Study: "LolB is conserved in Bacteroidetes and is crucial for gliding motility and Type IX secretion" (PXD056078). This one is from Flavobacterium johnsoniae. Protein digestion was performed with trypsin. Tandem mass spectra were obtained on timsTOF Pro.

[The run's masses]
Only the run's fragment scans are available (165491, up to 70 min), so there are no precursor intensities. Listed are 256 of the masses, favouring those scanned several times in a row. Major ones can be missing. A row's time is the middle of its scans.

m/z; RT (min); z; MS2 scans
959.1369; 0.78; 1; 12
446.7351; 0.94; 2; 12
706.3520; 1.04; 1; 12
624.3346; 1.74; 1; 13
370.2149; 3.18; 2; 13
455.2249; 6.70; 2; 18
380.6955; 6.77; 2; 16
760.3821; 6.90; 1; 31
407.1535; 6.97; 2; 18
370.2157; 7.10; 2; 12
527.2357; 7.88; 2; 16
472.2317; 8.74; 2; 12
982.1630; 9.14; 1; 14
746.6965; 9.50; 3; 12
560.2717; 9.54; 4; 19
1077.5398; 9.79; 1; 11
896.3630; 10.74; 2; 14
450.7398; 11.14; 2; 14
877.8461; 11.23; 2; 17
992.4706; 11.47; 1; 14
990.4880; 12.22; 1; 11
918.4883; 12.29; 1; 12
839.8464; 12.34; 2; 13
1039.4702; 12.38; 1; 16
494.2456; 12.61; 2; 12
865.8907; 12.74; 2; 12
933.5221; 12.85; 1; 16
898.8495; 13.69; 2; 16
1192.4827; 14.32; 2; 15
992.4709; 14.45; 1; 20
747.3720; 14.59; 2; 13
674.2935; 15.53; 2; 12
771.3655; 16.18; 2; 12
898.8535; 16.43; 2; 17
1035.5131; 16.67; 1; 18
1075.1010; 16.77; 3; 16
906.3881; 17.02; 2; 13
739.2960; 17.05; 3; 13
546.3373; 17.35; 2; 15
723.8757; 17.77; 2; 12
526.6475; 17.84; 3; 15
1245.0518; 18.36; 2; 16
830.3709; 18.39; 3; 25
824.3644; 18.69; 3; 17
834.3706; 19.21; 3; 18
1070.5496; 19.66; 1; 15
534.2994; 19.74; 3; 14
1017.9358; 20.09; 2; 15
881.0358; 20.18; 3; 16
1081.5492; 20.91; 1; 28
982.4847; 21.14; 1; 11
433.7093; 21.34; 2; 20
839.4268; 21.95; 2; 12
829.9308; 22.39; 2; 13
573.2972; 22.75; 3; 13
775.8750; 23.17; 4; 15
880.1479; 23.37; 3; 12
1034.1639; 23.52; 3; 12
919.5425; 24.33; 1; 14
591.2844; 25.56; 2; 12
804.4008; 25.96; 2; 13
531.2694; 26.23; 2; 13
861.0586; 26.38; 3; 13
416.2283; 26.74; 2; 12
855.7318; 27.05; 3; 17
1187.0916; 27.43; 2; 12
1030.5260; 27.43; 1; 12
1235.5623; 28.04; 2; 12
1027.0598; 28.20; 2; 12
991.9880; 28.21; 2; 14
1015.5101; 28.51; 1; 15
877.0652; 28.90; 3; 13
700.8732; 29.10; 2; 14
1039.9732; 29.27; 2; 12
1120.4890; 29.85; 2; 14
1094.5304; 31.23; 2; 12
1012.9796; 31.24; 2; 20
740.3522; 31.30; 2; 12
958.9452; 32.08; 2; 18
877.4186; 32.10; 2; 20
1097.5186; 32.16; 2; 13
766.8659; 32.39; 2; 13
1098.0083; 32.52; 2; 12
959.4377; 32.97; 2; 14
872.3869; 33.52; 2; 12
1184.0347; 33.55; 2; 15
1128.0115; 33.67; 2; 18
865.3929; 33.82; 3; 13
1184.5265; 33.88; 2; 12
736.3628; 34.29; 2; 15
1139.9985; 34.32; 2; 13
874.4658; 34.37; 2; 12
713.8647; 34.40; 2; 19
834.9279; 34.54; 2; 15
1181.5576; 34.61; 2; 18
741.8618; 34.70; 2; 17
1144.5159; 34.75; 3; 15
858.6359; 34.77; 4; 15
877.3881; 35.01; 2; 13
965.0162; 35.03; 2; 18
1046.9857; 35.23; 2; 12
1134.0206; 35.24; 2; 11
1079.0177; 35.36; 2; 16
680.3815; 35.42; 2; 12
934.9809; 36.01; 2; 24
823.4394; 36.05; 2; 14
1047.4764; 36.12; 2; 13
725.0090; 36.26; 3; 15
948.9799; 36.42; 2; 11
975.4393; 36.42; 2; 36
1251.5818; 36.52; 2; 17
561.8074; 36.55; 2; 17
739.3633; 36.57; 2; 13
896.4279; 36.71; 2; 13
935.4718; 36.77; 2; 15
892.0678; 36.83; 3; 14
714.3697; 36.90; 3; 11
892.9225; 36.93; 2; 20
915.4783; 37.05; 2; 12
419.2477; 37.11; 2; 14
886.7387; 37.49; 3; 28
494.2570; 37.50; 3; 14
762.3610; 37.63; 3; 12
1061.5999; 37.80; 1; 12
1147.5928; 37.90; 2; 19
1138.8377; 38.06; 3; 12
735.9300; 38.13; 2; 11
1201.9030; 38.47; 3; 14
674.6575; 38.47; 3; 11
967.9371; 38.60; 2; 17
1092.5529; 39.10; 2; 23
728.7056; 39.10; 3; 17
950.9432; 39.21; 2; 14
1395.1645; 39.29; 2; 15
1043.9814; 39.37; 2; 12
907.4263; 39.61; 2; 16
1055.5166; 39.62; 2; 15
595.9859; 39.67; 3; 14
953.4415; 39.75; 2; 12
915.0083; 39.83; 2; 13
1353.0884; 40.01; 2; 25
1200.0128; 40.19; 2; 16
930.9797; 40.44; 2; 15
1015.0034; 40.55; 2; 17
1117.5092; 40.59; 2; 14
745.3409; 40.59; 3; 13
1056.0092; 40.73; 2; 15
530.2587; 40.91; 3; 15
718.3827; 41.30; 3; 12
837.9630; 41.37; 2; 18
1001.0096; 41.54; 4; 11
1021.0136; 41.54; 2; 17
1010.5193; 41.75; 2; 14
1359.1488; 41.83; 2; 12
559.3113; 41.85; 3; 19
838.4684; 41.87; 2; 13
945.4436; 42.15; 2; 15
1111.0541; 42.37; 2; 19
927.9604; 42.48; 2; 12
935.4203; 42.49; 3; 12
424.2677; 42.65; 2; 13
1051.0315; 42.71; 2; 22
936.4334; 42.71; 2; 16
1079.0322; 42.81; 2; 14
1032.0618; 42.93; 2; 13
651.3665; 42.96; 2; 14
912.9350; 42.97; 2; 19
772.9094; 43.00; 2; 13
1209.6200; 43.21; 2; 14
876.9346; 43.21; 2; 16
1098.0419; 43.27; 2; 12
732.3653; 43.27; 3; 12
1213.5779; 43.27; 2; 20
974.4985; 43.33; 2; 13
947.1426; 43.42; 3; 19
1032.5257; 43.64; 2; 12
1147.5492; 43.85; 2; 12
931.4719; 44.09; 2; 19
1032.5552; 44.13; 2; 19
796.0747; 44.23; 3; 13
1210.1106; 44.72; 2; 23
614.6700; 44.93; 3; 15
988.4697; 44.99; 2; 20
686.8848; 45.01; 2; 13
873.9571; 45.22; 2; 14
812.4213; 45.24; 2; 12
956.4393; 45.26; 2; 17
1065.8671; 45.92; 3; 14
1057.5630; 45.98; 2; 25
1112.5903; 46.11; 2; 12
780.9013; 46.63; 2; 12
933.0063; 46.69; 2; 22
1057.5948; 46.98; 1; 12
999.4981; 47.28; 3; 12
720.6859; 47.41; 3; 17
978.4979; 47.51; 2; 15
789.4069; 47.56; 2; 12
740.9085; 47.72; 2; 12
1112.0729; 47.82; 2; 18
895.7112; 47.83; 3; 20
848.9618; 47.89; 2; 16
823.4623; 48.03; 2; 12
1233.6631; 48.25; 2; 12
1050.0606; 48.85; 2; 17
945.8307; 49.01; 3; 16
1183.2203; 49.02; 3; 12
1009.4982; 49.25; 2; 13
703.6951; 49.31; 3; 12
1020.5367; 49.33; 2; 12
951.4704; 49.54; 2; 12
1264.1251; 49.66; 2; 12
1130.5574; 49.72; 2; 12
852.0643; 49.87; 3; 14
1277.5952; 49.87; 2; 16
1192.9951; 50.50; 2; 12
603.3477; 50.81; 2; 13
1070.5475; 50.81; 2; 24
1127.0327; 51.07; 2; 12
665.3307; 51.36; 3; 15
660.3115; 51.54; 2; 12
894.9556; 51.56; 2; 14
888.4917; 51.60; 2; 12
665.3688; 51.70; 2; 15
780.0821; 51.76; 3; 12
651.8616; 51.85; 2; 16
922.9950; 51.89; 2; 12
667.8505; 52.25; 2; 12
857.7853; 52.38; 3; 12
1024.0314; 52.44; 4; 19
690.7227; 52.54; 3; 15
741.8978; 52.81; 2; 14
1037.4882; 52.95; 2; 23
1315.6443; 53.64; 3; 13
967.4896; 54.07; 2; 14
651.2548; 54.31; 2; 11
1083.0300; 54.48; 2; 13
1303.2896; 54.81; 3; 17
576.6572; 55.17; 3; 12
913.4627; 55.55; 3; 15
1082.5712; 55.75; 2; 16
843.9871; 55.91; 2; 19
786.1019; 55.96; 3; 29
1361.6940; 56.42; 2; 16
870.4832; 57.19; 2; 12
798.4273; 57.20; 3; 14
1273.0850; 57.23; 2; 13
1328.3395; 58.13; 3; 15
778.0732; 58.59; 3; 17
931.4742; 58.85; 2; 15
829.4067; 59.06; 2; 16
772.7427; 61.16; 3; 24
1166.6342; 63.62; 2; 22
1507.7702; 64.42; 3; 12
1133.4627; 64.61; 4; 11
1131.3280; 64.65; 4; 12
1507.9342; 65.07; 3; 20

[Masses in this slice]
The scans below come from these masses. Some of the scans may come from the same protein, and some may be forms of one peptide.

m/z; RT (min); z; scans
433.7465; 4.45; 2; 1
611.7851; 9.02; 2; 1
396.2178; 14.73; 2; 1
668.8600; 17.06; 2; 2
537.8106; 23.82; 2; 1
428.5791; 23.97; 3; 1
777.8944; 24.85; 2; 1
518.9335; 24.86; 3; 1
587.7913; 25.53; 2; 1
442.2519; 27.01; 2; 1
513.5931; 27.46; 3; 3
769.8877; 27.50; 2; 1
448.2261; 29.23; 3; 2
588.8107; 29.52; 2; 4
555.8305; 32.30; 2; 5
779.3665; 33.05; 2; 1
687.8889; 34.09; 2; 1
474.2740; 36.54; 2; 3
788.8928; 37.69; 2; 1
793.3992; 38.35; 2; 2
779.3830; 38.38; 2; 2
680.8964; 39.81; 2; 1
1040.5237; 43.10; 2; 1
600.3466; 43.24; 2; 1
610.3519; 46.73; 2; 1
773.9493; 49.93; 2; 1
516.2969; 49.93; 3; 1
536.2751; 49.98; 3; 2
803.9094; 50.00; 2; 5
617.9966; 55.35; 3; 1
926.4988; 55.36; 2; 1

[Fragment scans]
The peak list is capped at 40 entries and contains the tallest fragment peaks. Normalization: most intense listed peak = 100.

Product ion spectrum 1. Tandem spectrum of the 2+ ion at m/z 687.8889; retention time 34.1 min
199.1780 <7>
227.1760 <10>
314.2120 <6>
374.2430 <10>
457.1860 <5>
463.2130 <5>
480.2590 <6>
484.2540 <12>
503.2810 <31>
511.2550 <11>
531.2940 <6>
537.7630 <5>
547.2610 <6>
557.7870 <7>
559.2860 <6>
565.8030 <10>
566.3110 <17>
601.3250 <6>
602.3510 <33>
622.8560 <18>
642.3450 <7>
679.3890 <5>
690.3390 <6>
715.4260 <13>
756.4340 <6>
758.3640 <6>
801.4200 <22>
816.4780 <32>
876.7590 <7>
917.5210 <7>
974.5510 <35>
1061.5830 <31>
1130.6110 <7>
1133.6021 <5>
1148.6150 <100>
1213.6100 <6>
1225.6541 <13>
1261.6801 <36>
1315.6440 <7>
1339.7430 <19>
Best hit: ILSSGTTIVELNK
ID confidence: good
Next best: none
Assignments: [(199.18, "a2"), (227.18, "b2"), (314.21, "b3"), (374.24, "y3"), (503.28, "y4"), (531.29, "y10^2"), (565.80, "y11-H2O^2"), (602.35, "y5"), (642.35, "b7-H2O"), (679.39, "p-NH3^2"), (715.43, "y6"), (816.48, "y7"), (917.52, "y8"), (974.55, "y9"), (1061.58, "y10"), (1130.61, "y11-H2O"), (1148.62, "y11"), (1261.68, "y12")]

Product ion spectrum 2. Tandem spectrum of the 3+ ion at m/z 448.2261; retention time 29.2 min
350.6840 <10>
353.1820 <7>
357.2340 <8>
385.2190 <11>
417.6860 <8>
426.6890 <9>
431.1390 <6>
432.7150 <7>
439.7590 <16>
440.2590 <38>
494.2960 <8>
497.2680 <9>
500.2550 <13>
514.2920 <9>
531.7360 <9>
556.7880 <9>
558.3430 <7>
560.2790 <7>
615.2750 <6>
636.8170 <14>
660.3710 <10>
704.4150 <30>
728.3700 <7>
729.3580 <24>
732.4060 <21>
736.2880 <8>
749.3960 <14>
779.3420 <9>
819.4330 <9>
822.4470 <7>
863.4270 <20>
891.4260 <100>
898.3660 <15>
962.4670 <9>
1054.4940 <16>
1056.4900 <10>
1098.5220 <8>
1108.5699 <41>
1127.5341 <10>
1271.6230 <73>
Best hit: AYDDIRDLYAK
ID confidence: firm
Next best: none
Assignments: [(385.22, "internal DIR"), (439.76, "y7^2"), (494.30, "y4"), (497.27, "y8^2"), (962.47, "b8"), (1108.57, "y9"), (1271.62, "y10")]

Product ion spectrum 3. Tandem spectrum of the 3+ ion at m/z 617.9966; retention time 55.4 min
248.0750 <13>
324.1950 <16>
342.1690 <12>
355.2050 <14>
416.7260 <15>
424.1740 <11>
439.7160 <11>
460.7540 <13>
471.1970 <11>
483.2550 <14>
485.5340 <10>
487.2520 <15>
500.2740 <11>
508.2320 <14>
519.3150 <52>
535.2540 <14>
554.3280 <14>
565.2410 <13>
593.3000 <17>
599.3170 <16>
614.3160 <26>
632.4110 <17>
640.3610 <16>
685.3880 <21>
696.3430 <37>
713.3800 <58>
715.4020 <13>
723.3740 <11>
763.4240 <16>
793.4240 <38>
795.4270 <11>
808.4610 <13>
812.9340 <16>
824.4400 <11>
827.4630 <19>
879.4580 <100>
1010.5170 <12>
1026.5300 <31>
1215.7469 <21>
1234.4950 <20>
Best hit: NLITGDVLFSC(cam)LGTTLK
ID confidence: good
Next best: none
Assignments: [(324.20, "b3-NH3"), (519.32, "y5"), (614.32, "b6"), (685.39, "a7"), (713.38, "b7"), (808.46, "b8-H2O"), (812.93, "y15^2"), (879.46, "y8"), (1026.53, "y9")]

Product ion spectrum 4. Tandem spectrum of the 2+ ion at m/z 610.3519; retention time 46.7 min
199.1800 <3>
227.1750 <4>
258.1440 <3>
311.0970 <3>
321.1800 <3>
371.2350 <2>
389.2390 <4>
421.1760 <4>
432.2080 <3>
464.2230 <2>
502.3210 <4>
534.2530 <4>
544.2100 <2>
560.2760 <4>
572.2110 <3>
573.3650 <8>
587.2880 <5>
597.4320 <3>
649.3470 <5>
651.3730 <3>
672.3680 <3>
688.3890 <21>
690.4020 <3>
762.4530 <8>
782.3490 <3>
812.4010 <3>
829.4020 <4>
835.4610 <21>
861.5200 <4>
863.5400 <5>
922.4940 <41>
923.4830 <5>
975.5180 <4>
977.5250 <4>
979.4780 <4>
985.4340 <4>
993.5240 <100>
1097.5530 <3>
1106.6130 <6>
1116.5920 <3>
Best hit: LLASFDALIEK
ID confidence: firm
Next best: none
Assignments: [(199.18, "a2"), (227.18, "b2"), (258.14, "y2-H2O"), (371.24, "y3-H2O"), (389.24, "y3"), (421.18, "internal ASFD"), (502.32, "y4"), (573.37, "y5"), (688.39, "y6"), (835.46, "y7"), (922.49, "y8"), (975.52, "y9-H2O"), (993.52, "y9"), (1106.61, "y10")]

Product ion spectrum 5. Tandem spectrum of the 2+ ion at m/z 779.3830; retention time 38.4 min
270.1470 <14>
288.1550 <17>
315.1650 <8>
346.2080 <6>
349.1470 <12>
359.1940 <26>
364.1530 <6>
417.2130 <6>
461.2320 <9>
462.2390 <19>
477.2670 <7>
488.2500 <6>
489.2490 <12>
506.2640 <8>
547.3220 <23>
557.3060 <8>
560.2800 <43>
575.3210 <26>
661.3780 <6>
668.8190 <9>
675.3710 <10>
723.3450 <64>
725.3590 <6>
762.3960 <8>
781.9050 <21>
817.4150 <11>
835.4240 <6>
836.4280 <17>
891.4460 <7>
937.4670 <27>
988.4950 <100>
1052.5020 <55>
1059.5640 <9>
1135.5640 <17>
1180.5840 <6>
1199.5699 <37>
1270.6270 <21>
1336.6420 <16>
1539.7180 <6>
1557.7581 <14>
Best hit: SSLAFDTIYAEGQR
ID confidence: tentative
Next best: SSLAFDTLYAEGQR (tentative)
The sequence fits with Ile and with Leu.
Assignments under the best match: [(270.15, "b3-H2O"), (288.16, "b3"), (359.19, "b4"), (364.15, "internal FDT"), (488.25, "b5-H2O"), (489.25, "y4"), (506.26, "b5"), (560.28, "y5"), (723.35, "y6"), (817.42, "b8-H2O"), (835.42, "b8"), (836.43, "y7"), (937.47, "y8"), (1052.50, "y9"), (1199.57, "y10"), (1270.63, "y11"), (1557.76, "p")]

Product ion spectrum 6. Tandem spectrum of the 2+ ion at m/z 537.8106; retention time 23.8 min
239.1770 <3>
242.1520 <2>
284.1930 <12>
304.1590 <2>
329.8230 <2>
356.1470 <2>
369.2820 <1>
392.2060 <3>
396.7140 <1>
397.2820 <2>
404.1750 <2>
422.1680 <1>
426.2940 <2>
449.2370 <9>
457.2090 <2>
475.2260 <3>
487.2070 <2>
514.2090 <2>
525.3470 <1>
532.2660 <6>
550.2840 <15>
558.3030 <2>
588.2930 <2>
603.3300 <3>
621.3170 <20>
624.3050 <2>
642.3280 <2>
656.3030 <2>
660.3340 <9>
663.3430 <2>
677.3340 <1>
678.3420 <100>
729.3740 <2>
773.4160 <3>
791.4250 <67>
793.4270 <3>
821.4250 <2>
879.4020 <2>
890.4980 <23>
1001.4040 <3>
Best hit: ALVIGATGSTGK
ID confidence: firm
Next best: none
Assignments: [(242.15, "internal IGA"), (284.19, "b3"), (397.28, "b4"), (449.24, "y5"), (525.35, "b6"), (532.27, "y6-H2O"), (550.28, "y6"), (621.32, "y7"), (660.33, "y8-H2O"), (678.34, "y8"), (773.42, "y9-H2O"), (791.43, "y9"), (890.50, "y10")]

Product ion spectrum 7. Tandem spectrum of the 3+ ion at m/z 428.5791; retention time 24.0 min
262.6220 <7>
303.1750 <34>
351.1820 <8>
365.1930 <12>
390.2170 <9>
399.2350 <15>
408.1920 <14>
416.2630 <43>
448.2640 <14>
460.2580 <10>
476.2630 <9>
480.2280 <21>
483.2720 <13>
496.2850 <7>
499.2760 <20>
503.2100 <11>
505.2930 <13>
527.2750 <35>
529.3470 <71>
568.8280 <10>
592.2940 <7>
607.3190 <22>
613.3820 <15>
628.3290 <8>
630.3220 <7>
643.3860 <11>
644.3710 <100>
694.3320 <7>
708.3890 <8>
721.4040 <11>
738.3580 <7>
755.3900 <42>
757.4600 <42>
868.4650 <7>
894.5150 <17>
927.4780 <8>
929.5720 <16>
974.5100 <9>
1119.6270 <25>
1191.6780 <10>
Best hit: FKNHIDIIGAR
ID confidence: firm
Next best: none
Assignments: [(303.18, "y3"), (365.19, "internal NHI"), (390.22, "b3"), (399.24, "y4-NH3"), (416.26, "y4"), (499.28, "a4"), (527.28, "b4"), (529.35, "y5"), (568.83, "y10^2"), (644.37, "y6"), (738.36, "b6-NH3"), (755.39, "b6"), (757.46, "y7"), (868.47, "b7"), (894.52, "y8"), (1119.63, "y10-NH3")]

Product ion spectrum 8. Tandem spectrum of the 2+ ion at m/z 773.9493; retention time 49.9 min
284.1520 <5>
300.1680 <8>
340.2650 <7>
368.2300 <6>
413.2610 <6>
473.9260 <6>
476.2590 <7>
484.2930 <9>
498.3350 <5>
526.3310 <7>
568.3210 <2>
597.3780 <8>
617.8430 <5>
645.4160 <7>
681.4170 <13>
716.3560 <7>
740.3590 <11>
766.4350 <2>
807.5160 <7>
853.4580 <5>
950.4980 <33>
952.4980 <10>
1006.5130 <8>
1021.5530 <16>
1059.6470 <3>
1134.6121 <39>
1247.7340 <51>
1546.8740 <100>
Best hit: WLLLAPIHLEEGR
ID confidence: good
Next best: none
Assignments: [(300.17, "b2"), (413.26, "b3"), (526.33, "b4"), (597.38, "b5"), (740.36, "y6"), (807.52, "b7"), (853.46, "y7"), (950.50, "y8"), (1021.55, "y9"), (1134.61, "y10"), (1247.73, "y11"), (1546.87, "p")]

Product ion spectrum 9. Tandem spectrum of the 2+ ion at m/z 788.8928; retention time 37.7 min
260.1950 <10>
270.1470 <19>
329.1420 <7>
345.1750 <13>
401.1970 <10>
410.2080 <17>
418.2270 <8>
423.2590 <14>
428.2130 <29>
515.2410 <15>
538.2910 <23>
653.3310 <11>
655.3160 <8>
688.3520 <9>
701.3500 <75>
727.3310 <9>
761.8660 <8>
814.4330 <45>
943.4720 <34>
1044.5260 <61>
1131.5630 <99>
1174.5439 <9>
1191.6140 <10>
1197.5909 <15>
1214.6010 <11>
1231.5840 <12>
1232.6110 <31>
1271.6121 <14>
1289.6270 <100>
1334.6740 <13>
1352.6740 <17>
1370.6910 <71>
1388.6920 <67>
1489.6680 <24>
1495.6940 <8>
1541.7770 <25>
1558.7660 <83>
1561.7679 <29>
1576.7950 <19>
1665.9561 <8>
Best hit: STVGTSTEIYDYIK
ID confidence: firm
Next best: none
Assignments: [(260.20, "y2"), (270.15, "b3-H2O"), (345.18, "b4"), (423.26, "y3"), (428.21, "b5-H2O"), (515.24, "b6-H2O"), (538.29, "y4"), (701.35, "y5"), (814.43, "y6"), (943.47, "y7"), (1044.53, "y8"), (1131.56, "y9"), (1214.60, "y10-H2O"), (1232.61, "y10"), (1271.61, "y11-H2O"), (1289.63, "y11"), (1370.69, "y12-H2O"), (1388.69, "y12")]

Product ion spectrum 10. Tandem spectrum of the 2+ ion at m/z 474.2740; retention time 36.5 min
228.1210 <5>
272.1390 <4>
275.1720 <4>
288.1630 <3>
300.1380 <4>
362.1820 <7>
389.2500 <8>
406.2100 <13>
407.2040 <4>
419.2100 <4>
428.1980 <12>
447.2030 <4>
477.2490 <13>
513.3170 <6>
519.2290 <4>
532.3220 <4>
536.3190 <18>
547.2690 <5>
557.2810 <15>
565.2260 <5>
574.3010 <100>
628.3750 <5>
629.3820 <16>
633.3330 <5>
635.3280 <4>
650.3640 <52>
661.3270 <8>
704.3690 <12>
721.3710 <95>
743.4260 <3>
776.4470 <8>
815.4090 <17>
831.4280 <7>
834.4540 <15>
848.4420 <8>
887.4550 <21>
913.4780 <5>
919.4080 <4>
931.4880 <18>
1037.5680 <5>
Best hit: ILFPAMQK
ID confidence: firm
Next best: none
Assignments: [(275.17, "y2"), (300.14, "internal PAM"), (406.21, "y3"), (428.20, "internal PAMQ"), (447.20, "internal FPAM"), (477.25, "y4"), (557.28, "y5-NH3"), (574.30, "y5"), (721.37, "y6"), (834.45, "y7")]

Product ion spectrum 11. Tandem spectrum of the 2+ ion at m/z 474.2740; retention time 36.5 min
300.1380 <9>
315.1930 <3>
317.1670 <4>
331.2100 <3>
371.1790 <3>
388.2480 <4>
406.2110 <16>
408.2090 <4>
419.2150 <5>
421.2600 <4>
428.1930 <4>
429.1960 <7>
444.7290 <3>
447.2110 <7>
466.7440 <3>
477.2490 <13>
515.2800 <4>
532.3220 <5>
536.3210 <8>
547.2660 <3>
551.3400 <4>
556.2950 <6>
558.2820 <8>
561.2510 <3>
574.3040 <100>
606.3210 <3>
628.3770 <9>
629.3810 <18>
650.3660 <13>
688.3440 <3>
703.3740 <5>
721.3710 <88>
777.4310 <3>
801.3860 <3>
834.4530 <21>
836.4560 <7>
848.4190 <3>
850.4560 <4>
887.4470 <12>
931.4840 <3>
The same precursor as scan 10 and at about the same time. Shared peaks include that scan's y3, y4, y5, y6 and y7.
Best hit: ILFPAMQK
ID confidence: firm
Next best: none
Assignments: [(300.14, "internal PAM"), (406.21, "y3"), (428.19, "internal PAMQ"), (477.25, "y4"), (574.30, "y5"), (721.37, "y6"), (834.45, "y7")]

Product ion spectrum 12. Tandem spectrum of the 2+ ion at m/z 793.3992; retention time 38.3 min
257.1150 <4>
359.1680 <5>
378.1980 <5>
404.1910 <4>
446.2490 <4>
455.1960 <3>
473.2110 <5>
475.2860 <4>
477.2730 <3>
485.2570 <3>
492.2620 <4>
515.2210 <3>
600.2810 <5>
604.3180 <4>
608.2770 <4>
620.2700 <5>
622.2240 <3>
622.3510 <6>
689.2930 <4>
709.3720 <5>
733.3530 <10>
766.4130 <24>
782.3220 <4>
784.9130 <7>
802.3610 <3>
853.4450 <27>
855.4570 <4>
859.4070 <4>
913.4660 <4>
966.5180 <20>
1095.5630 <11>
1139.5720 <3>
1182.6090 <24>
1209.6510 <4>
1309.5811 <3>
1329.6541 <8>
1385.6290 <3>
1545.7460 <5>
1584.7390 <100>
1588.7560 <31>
Best hit: AGQFSELSGSFSQIK
ID confidence: tentative
Next best: AGQFSEISGSFSQIK (tentative)
The sequence fits with Ile and with Leu.
Assignments under the best match: [(404.19, "b4"), (473.21, "b5-H2O"), (475.29, "y4"), (620.27, "b6"), (622.35, "y5"), (733.35, "b7"), (766.41, "y7"), (802.36, "b8-H2O"), (853.45, "y8"), (859.41, "b9-H2O"), (966.52, "y9"), (1095.56, "y10"), (1182.61, "y11"), (1309.58, "b13-NH3"), (1329.65, "y12")]

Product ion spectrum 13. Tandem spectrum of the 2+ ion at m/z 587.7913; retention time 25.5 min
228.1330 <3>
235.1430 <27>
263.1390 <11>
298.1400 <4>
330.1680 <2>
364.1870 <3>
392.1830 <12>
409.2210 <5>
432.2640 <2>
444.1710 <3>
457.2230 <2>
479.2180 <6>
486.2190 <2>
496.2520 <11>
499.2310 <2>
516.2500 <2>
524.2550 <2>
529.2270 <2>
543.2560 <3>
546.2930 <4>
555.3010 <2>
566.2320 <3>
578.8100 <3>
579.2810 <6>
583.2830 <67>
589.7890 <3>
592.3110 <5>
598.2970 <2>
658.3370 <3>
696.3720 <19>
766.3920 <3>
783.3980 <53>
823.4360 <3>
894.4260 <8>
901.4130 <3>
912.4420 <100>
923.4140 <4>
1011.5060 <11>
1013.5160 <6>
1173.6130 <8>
Best hit: YVESLSSYAR
ID confidence: firm
Next best: none
Assignments: [(235.14, "a2"), (263.14, "b2"), (330.17, "internal ESL"), (364.19, "a3"), (392.18, "b3"), (409.22, "y3"), (479.22, "b4"), (496.25, "y4"), (579.28, "p-NH3^2"), (583.28, "y5"), (696.37, "y6"), (783.40, "y7"), (894.43, "y8-H2O"), (912.44, "y8"), (1011.51, "y9")]

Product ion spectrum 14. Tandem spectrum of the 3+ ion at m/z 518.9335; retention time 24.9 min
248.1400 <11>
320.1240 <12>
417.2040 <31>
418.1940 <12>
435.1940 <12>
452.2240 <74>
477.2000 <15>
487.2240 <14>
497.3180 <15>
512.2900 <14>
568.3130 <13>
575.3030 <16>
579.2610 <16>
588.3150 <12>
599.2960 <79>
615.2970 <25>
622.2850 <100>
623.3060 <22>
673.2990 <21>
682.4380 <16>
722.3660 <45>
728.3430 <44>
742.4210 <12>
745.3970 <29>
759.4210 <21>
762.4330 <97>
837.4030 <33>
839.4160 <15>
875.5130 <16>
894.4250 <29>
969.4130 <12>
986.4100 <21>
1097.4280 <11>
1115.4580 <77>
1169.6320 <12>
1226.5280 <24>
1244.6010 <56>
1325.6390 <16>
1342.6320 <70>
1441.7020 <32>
Best hit: IVVKEEEEFYNR
ID confidence: firm
Next best: none
Assignments: [(435.19, "y3-NH3"), (452.22, "y3"), (599.30, "y4"), (622.29, "y9^2"), (728.34, "y5"), (969.41, "y7-NH3"), (986.41, "y7"), (1115.46, "y8"), (1226.53, "y9-NH3"), (1342.63, "y10"), (1441.70, "y11")]

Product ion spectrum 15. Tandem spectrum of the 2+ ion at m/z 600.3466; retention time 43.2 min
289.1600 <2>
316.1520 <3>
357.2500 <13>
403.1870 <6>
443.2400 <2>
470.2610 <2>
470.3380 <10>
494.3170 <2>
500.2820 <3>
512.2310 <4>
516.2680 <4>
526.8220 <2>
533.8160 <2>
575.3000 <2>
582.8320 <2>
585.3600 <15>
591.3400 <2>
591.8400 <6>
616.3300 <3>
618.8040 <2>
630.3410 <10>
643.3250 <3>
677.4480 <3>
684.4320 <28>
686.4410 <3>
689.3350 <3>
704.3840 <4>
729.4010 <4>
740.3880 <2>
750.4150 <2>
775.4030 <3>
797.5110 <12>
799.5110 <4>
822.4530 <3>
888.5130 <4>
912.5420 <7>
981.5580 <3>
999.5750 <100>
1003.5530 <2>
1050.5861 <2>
Best hit: TVSDLVDLPIK
ID confidence: firm
Next best: none
Assignments: [(316.15, "internal SDL"), (357.25, "y3"), (403.19, "b4"), (470.34, "y4"), (500.28, "y9^2"), (516.27, "b5"), (585.36, "y5"), (591.34, "p-H2O^2"), (591.84, "p-NH3^2"), (684.43, "y6"), (797.51, "y7"), (912.54, "y8"), (981.56, "y9-H2O"), (999.58, "y9")]

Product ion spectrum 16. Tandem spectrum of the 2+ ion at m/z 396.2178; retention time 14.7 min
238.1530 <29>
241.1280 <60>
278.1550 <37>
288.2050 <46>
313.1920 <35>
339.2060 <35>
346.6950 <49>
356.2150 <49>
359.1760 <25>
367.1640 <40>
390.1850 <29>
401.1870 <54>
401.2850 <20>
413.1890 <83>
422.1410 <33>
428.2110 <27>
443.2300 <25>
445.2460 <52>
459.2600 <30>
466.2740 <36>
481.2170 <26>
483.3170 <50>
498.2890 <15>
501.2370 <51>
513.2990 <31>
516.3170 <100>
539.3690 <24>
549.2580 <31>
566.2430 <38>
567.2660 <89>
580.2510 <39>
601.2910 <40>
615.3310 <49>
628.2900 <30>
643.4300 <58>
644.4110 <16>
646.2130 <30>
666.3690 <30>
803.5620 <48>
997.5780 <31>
Best hit: none found

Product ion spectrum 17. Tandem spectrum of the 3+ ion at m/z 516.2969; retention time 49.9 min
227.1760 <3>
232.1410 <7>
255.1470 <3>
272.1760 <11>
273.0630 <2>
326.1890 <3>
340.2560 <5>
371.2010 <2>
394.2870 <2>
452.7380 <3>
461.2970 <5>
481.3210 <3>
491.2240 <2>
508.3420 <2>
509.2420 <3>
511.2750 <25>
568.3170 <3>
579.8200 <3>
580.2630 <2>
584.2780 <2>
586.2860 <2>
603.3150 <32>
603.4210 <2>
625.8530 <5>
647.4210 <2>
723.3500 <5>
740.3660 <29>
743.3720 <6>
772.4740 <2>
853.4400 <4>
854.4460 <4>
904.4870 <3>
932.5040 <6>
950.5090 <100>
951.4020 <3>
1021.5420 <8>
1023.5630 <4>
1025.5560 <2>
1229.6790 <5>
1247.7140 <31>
Same neutral mass as scan 8, in a different charge state and at about the same time. Recurring here: scan 8's y6, y8, y9 and y11.
Best hit: WLLLAPIHLEEGR
ID confidence: firm
Next best: none
Assignments: [(227.18, "internal LL"), (232.14, "y2"), (272.18, "a2"), (511.28, "y9^2"), (586.29, "y5-NH3"), (603.32, "y5"), (723.35, "y6-NH3"), (740.37, "y6"), (932.50, "y8-H2O"), (950.51, "y8"), (1021.54, "y9"), (1247.71, "y11")]

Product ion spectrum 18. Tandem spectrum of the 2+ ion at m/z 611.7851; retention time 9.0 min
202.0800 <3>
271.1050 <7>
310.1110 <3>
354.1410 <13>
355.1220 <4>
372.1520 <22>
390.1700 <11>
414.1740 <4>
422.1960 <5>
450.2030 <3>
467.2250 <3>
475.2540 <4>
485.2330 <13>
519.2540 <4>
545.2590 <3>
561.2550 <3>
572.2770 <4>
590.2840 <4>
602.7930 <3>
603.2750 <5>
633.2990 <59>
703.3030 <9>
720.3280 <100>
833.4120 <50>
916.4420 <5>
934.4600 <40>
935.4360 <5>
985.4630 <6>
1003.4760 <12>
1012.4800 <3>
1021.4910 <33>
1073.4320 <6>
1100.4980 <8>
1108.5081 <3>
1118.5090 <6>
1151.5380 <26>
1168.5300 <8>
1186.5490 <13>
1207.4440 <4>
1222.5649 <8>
Best hit: NSSTLSGGESQR
ID confidence: firm
Next best: none
Assignments: [(202.08, "b2"), (271.11, "b3-H2O"), (372.15, "b4-H2O"), (485.23, "b5-H2O"), (519.25, "y4"), (572.28, "b6-H2O"), (590.28, "b6"), (603.28, "p-NH3^2"), (633.30, "y6"), (703.30, "y7-NH3"), (720.33, "y7"), (833.41, "y8"), (916.44, "y9-H2O"), (934.46, "y9"), (1003.48, "y10-H2O"), (1021.49, "y10"), (1108.51, "y11"), (1222.56, "p")]

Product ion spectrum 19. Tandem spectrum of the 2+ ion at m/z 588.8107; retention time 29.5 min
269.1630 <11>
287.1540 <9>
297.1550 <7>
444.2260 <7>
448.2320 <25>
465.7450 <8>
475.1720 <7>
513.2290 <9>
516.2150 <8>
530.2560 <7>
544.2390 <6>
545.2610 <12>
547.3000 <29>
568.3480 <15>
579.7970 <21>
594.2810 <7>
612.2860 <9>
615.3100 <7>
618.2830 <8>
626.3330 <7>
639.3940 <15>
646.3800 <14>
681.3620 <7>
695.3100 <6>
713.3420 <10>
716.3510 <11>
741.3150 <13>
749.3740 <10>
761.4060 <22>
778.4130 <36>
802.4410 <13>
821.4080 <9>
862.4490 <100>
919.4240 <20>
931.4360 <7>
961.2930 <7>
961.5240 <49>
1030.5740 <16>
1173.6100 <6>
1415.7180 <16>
Best hit: NTVTDVVSDVK
ID confidence: firm
Next best: none
Assignments: [(297.16, "b3-H2O"), (448.23, "y4"), (513.23, "b5-H2O"), (547.30, "y5"), (579.80, "p-H2O^2"), (646.38, "y6"), (761.41, "y7"), (862.45, "y8"), (931.44, "b9"), (961.52, "y9")]

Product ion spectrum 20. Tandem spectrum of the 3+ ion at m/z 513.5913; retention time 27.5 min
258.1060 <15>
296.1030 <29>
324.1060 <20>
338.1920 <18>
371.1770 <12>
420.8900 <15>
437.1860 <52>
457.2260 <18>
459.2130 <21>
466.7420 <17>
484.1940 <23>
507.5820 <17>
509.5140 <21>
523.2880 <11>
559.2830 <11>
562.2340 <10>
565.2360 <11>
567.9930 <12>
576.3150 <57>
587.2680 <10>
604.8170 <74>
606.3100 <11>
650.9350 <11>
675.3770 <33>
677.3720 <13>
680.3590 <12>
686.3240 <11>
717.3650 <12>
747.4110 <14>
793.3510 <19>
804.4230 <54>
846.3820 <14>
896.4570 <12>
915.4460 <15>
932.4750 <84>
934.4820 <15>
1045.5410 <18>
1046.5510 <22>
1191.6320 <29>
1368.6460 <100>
Best hit: GIC(cam)YLQEVGTDKR
ID confidence: firm
Next best: none
Assignments: [(258.11, "internal QE"), (338.19, "y6^2"), (437.19, "internal IC(cam)Y"), (466.74, "y8^2"), (507.58, "p-H2O^3"), (523.29, "y9^2"), (559.28, "y5-NH3"), (576.32, "y5"), (604.82, "y10^2"), (675.38, "y6"), (804.42, "y7"), (846.38, "b7-H2O"), (915.45, "y8-NH3"), (932.48, "y8"), (1368.65, "y11")]

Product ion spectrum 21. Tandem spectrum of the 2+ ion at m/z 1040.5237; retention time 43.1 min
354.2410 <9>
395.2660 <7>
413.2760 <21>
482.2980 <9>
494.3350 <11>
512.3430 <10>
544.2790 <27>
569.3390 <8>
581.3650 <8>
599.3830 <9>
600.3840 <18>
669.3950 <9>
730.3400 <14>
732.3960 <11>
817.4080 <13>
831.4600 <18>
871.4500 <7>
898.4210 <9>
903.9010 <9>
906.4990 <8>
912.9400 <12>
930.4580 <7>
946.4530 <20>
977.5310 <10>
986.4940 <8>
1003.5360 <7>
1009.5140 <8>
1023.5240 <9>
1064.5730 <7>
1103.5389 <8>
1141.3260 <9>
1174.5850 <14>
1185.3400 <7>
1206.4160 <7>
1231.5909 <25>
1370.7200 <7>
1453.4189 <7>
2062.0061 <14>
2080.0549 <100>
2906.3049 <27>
Best hit: SLVLVSSYGASAQSSVFYSK
ID confidence: good
Next best: none
Assignments: [(395.27, "b4-H2O"), (413.28, "b4"), (494.34, "b5-H2O"), (512.34, "b5"), (544.28, "y4"), (581.37, "b6-H2O"), (599.38, "b6"), (817.41, "y7"), (831.46, "b8-H2O"), (906.50, "b9"), (977.53, "b10"), (1064.57, "b11"), (1103.54, "y10"), (1174.59, "y11"), (1231.59, "y12"), (2080.05, "p")]

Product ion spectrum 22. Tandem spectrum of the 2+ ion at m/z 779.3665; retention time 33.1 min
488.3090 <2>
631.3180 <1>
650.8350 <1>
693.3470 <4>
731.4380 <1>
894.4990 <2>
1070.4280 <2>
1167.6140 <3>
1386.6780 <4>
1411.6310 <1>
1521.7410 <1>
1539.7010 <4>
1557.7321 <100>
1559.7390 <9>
Best hit: GDSMSWYKDELVK
ID confidence: good
Next best: none
Assignments: [(488.31, "y4"), (693.35, "y11^2"), (731.44, "y6"), (894.50, "y7"), (1070.43, "b9"), (1167.61, "y9"), (1411.63, "b12"), (1557.73, "p")]

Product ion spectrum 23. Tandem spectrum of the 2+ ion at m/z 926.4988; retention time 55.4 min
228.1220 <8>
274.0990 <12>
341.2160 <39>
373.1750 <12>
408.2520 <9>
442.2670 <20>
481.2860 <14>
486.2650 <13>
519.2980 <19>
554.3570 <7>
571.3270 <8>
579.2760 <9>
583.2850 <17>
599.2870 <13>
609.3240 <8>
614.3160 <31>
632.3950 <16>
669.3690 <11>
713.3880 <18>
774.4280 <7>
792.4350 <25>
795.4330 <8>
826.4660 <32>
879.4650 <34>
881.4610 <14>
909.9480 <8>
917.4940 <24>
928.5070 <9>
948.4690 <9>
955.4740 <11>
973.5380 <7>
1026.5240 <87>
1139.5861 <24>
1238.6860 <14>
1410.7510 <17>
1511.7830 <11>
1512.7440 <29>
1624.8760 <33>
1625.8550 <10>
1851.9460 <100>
Same neutral mass as scan 3, in a different charge state and at about the same time. Recurring here: scan 3's b6, b7, y8 and y9.
Best hit: NLITGDVLFSC(cam)LGTTLK
ID confidence: firm
Next best: none
Assignments: [(341.22, "b3"), (373.18, "internal TGDV"), (442.27, "b4"), (481.29, "b5-H2O"), (614.32, "b6"), (632.40, "y6"), (713.39, "b7"), (774.43, "y7-H2O"), (792.44, "y7"), (826.47, "b8"), (879.47, "y8"), (917.49, "p-H2O^2"), (973.54, "b9"), (1026.52, "y9"), (1238.69, "y11"), (1410.75, "y13"), (1511.78, "y14"), (1624.88, "y15")]

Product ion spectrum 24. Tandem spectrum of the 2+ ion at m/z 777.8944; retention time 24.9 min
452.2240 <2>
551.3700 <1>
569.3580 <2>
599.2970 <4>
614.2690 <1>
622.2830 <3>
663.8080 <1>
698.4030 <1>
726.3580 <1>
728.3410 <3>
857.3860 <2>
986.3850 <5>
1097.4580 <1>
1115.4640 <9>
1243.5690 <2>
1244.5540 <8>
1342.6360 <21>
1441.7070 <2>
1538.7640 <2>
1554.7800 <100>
Same neutral mass as scan 14, in a different charge state and at about the same time. Shared peaks include scan 14's y3, y4, y5, y8, y9^2, y10 and y11.
Best hit: IVVKEEEEFYNR
ID confidence: firm
Next best: none
Assignments: [(452.22, "y3"), (599.30, "y4"), (622.28, "y9^2"), (698.40, "b6"), (728.34, "y5"), (857.39, "y6"), (1097.46, "y8-H2O"), (1115.46, "y8"), (1243.57, "y9"), (1342.64, "y10"), (1441.71, "y11"), (1554.78, "p")]

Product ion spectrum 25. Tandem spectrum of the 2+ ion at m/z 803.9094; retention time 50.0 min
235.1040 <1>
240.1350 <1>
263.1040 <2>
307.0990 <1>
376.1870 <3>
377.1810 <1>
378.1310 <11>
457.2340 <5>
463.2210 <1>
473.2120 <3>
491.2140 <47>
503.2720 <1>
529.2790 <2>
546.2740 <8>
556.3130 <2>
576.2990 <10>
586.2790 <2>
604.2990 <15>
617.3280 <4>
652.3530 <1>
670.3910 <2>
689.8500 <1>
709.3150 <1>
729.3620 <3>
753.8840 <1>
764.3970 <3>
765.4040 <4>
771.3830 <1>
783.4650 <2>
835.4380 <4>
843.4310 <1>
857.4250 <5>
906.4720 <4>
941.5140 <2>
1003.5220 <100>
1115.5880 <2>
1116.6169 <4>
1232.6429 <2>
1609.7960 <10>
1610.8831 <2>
Best hit: IDFDIPAAFAAEAQK
ID confidence: firm
Next best: none
Assignments: [(240.14, "internal PAA"), (263.10, "internal DF"), (376.19, "b3"), (378.13, "internal DFD"), (457.23, "y4-H2O"), (463.22, "a4"), (473.21, "b4-H2O"), (491.21, "b4"), (529.28, "internal PAAFAA"), (586.28, "b5-H2O"), (604.30, "b5"), (617.33, "y6"), (689.85, "y13^2"), (764.40, "y7"), (835.44, "y8"), (843.43, "b8"), (906.47, "y9"), (1003.52, "y10"), (1116.62, "y11")]

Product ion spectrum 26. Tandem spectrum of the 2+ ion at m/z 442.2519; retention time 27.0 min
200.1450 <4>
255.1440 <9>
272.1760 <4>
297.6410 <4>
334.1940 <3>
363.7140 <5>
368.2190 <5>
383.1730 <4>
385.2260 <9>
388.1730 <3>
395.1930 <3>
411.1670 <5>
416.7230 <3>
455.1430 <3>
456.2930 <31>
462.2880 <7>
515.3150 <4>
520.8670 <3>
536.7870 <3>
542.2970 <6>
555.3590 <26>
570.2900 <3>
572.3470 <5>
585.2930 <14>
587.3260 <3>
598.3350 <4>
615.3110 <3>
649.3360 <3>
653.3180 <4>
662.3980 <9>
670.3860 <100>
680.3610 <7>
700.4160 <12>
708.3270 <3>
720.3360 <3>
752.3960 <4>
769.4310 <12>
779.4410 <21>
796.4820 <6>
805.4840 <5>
Best hit: NVDVAIPR
ID confidence: firm
Next best: none
Assignments: [(255.14, "y2-NH3"), (272.18, "y2"), (385.23, "y7^2"), (456.29, "y4"), (555.36, "y5"), (670.39, "y6")]

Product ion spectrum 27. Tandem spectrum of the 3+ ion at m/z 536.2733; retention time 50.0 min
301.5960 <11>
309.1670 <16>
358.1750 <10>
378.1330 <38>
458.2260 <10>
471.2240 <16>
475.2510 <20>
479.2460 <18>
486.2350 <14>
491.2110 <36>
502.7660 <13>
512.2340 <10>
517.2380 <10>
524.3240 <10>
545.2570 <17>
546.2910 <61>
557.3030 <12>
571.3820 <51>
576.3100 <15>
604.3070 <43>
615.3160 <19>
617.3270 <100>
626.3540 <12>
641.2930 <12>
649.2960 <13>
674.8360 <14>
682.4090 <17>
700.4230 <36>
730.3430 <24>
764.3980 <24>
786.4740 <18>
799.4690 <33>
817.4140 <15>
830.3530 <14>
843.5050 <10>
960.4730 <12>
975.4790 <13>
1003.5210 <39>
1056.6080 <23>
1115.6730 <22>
The same neutral mass as scan 25, in a different charge state and at about the same time. The peaks in common include scan 25's b4, b5, y6, y7 and y10.
Best hit: IDFDIPAAFAAEAQK
ID confidence: good
Next best: none
Assignments: [(309.17, "y6^2"), (358.18, "b3-H2O"), (378.13, "internal DFD"), (458.23, "y4-NH3"), (475.25, "y4"), (491.21, "b4"), (546.29, "y5"), (604.31, "b5"), (617.33, "y6"), (764.40, "y7"), (817.41, "y8-H2O"), (1003.52, "y10")]

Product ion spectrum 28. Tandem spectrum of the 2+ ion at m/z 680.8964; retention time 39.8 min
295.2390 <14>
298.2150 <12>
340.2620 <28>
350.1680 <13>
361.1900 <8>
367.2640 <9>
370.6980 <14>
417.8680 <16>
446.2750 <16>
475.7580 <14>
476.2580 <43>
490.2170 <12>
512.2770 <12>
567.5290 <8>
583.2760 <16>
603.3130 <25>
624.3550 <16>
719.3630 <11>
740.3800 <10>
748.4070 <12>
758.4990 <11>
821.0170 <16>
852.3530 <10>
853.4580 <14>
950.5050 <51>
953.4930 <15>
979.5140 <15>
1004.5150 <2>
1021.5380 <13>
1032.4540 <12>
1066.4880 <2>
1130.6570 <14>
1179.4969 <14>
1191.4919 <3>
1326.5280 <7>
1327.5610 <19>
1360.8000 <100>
Compared with scan 17, this peptide measures about 186.09 Da lighter. Shared peaks include that scan's y5, y6, y8 and y9.
Best hit: LLLAPIHLEEGR
ID confidence: firm
Next best: none
Assignments: [(298.22, "internal LLA"), (340.26, "b3"), (361.19, "y3"), (475.76, "y8^2"), (490.22, "y4"), (603.31, "y5"), (624.36, "y11^2"), (740.38, "y6"), (758.50, "b7"), (853.46, "y7"), (950.51, "y8"), (1004.52, "y9-NH3"), (1021.54, "y9"), (1360.80, "p")]

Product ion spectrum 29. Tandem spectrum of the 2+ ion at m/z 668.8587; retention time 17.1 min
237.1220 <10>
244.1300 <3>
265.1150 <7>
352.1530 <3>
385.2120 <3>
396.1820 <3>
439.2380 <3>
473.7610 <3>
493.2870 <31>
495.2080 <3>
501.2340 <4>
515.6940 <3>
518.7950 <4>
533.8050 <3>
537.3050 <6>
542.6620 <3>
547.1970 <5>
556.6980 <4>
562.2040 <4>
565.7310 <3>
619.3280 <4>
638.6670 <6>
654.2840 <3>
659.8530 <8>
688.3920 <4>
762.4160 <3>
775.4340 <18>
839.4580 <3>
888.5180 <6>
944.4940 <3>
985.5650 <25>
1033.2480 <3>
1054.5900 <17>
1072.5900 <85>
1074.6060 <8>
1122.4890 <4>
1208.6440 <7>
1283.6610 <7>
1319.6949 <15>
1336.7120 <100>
Best hit: TYSPISGQEVKK
ID confidence: good
Next best: none
Assignments: [(237.12, "a2"), (265.12, "b2"), (352.15, "b3"), (493.29, "y9^2"), (659.85, "p-H2O^2"), (688.39, "y6"), (775.43, "y7"), (888.52, "y8"), (985.57, "y9"), (1054.59, "y10-H2O"), (1072.59, "y10"), (1336.71, "p")]

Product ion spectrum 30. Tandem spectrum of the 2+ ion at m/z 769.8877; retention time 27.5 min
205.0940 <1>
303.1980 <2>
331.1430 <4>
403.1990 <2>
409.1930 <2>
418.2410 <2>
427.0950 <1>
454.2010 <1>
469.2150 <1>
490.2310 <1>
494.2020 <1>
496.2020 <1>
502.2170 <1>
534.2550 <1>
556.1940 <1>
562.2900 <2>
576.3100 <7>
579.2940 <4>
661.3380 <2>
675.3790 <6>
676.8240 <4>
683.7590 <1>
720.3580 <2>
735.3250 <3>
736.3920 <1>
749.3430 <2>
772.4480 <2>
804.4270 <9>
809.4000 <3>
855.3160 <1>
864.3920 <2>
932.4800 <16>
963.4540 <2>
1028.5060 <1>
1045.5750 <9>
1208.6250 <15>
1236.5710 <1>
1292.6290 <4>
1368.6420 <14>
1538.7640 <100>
The same neutral mass as scan 20, in a different charge state and at about the same time. Shared peaks include scan 20's y5, y6, y7 and y8.
Best hit: GIC(cam)YLQEVGTDKR
ID confidence: firm
Next best: none
Assignments: [(331.14, "b3"), (418.24, "y3"), (494.20, "b4"), (534.26, "internal YLQE"), (576.31, "y5"), (675.38, "y6"), (804.43, "y7"), (864.39, "b7"), (932.48, "y8"), (963.45, "b8"), (1045.58, "y9"), (1208.63, "y10"), (1538.76, "p")]

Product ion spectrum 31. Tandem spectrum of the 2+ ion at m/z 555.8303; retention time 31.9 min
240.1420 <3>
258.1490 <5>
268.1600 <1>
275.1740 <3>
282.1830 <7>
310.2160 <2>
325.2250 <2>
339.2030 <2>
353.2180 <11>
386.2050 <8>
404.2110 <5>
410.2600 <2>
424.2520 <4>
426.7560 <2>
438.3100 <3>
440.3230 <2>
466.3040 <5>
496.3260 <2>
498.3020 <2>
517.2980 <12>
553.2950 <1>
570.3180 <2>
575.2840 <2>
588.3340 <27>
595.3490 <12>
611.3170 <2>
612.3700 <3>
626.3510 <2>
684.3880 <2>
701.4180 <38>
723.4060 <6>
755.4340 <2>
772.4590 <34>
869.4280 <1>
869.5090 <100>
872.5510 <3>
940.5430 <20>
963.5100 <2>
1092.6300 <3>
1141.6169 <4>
Best hit: GIAPAIAIEQK
ID confidence: firm
Next best: none
Assignments: [(258.15, "y2-NH3"), (275.17, "y2"), (282.18, "internal IAP"), (339.20, "b4"), (353.22, "internal IAPA"), (386.21, "y3-H2O"), (404.21, "y3"), (466.30, "internal PAIAI"), (517.30, "y4"), (570.32, "y5-H2O"), (588.33, "y5"), (595.35, "internal PAIAIE"), (684.39, "y6-NH3"), (701.42, "y6"), (755.43, "y7-NH3"), (772.46, "y7"), (869.51, "y8"), (940.54, "y9")]

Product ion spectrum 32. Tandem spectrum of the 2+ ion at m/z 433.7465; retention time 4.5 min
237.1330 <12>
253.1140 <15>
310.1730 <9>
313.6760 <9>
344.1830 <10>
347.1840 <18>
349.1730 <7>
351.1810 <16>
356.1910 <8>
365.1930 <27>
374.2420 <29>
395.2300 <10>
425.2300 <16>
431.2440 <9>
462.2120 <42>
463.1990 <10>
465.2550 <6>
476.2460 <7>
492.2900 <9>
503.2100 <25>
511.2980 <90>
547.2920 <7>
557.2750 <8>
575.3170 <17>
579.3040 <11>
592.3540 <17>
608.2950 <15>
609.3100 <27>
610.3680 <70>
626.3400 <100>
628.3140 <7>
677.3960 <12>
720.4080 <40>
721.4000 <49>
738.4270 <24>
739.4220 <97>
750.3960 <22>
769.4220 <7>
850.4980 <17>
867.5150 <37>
Best hit: GAQVHNLK
ID confidence: firm
Next best: none
Assignments: [(351.18, "internal VHN"), (356.19, "b4"), (365.19, "internal QVH"), (374.24, "y3"), (425.23, "p-NH3^2"), (511.30, "y4"), (610.37, "y5"), (721.40, "y6-NH3"), (738.43, "y6")]

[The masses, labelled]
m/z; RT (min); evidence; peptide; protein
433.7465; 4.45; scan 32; GAQVHNLK; UvrABC system protein A (A0A1M7BNG6)
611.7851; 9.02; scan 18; NSSTLSGGESQR; UvrABC system protein A (A0A1M7BNG6)
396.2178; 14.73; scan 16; unknown; -
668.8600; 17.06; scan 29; TYSPISGQEVKK; UvrABC system protein A (A0A1M7BNG6)
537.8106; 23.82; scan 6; ALVIGATGSTGK; NAD(P)-binding domain-containing protein (A5FCX2)
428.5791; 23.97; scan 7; FKNHIDIIGAR; UvrABC system protein A (A0A1M7BNG6)
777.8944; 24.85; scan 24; IVVKEEEEFYNR; UvrABC system protein A (A0A1M7BNG6)
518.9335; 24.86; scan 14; IVVKEEEEFYNR; UvrABC system protein A (A0A1M7BNG6)
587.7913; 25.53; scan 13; YVESLSSYAR; UvrABC system protein A (A0A1M7BNG6)
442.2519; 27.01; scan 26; NVDVAIPR; UvrABC system protein A (A0A1M7BNG6)
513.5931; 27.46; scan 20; GIC(cam)YLQEVGTDKR; UvrABC system protein A (A0A1M7BNG6)
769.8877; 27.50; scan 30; GIC(cam)YLQEVGTDKR; UvrABC system protein A (A0A1M7BNG6)
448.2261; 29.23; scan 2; AYDDIRDLYAK; UvrABC system protein A (A0A1M7BNG6)
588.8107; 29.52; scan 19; NTVTDVVSDVK; UvrABC system protein A (A0A1M7BNG6)
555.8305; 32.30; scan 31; GIAPAIAIEQK; UvrABC system protein A (A0A1M7BNG6)
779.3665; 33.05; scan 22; GDSMSWYKDELVK; UvrABC system protein A (A0A1M7BNG6)
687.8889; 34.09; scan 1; ILSSGTTIVELNK; NAD(P)-binding domain-containing protein (A5FCX2)
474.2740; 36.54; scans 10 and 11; ILFPAMQK; UvrABC system protein A (A0A1M7BNG6)
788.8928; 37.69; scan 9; STVGTSTEIYDYIK; UvrABC system protein A (A0A1M7BNG6)
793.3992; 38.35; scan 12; AGQFSELSGSFSQIK (I or L uncertain); UvrABC system protein A (A0A1M7BNG6)
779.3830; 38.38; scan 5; SSLAFDTIYAEGQR (I or L uncertain); UvrABC system protein A (A0A1M7BNG6)
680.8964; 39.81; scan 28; LLLAPIHLEEGR; UvrABC system protein A (A0A1M7BNG6)
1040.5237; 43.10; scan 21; SLVLVSSYGASAQSSVFYSK; NAD(P)-binding domain-containing protein (A5FCX2)
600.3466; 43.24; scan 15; TVSDLVDLPIK; UvrABC system protein A (A0A1M7BNG6)
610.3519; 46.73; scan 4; LLASFDALIEK; UvrABC system protein A (A0A1M7BNG6)
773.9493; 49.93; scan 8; WLLLAPIHLEEGR; UvrABC system protein A (A0A1M7BNG6)
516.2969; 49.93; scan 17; WLLLAPIHLEEGR; UvrABC system protein A (A0A1M7BNG6)
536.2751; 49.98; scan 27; IDFDIPAAFAAEAQK; NAD(P)-binding domain-containing protein (A5FCX2)
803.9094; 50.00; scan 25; IDFDIPAAFAAEAQK; NAD(P)-binding domain-containing protein (A5FCX2)
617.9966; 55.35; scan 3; NLITGDVLFSC(cam)LGTTLK; NAD(P)-binding domain-containing protein (A5FCX2)
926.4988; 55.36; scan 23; NLITGDVLFSC(cam)LGTTLK; NAD(P)-binding domain-containing protein (A5FCX2)

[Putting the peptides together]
- Scans 1, 3, 6, 21, 23, 25 and 27: 5 peptides of NAD(P)-binding domain-containing protein (Fjoh_3938, A5FCX2). These scans cover residues 3-14, 59-75, 86-100, 105-124 and 196-208 of its 212 residues.
- Scans 2, 4, 5, 7, 8, 9, 10, 11, 12, 13, 14, 15, 17, 18, 19, 20, 22, 24, 26, 28, 29, 30, 31 and 32: 20 peptides of UvrABC system protein A (SAMN05444388_105175, A0A1M7BNG6). These scans cover residues 18-33, 48-61, 63-72, 88-98, 106-119, 128-150, 158-170, 219-230, 244-256, 322-334, 418-428, 474-485, 597-607, 641-648, 657-671, 695-705 and 862-872 of its 931 residues.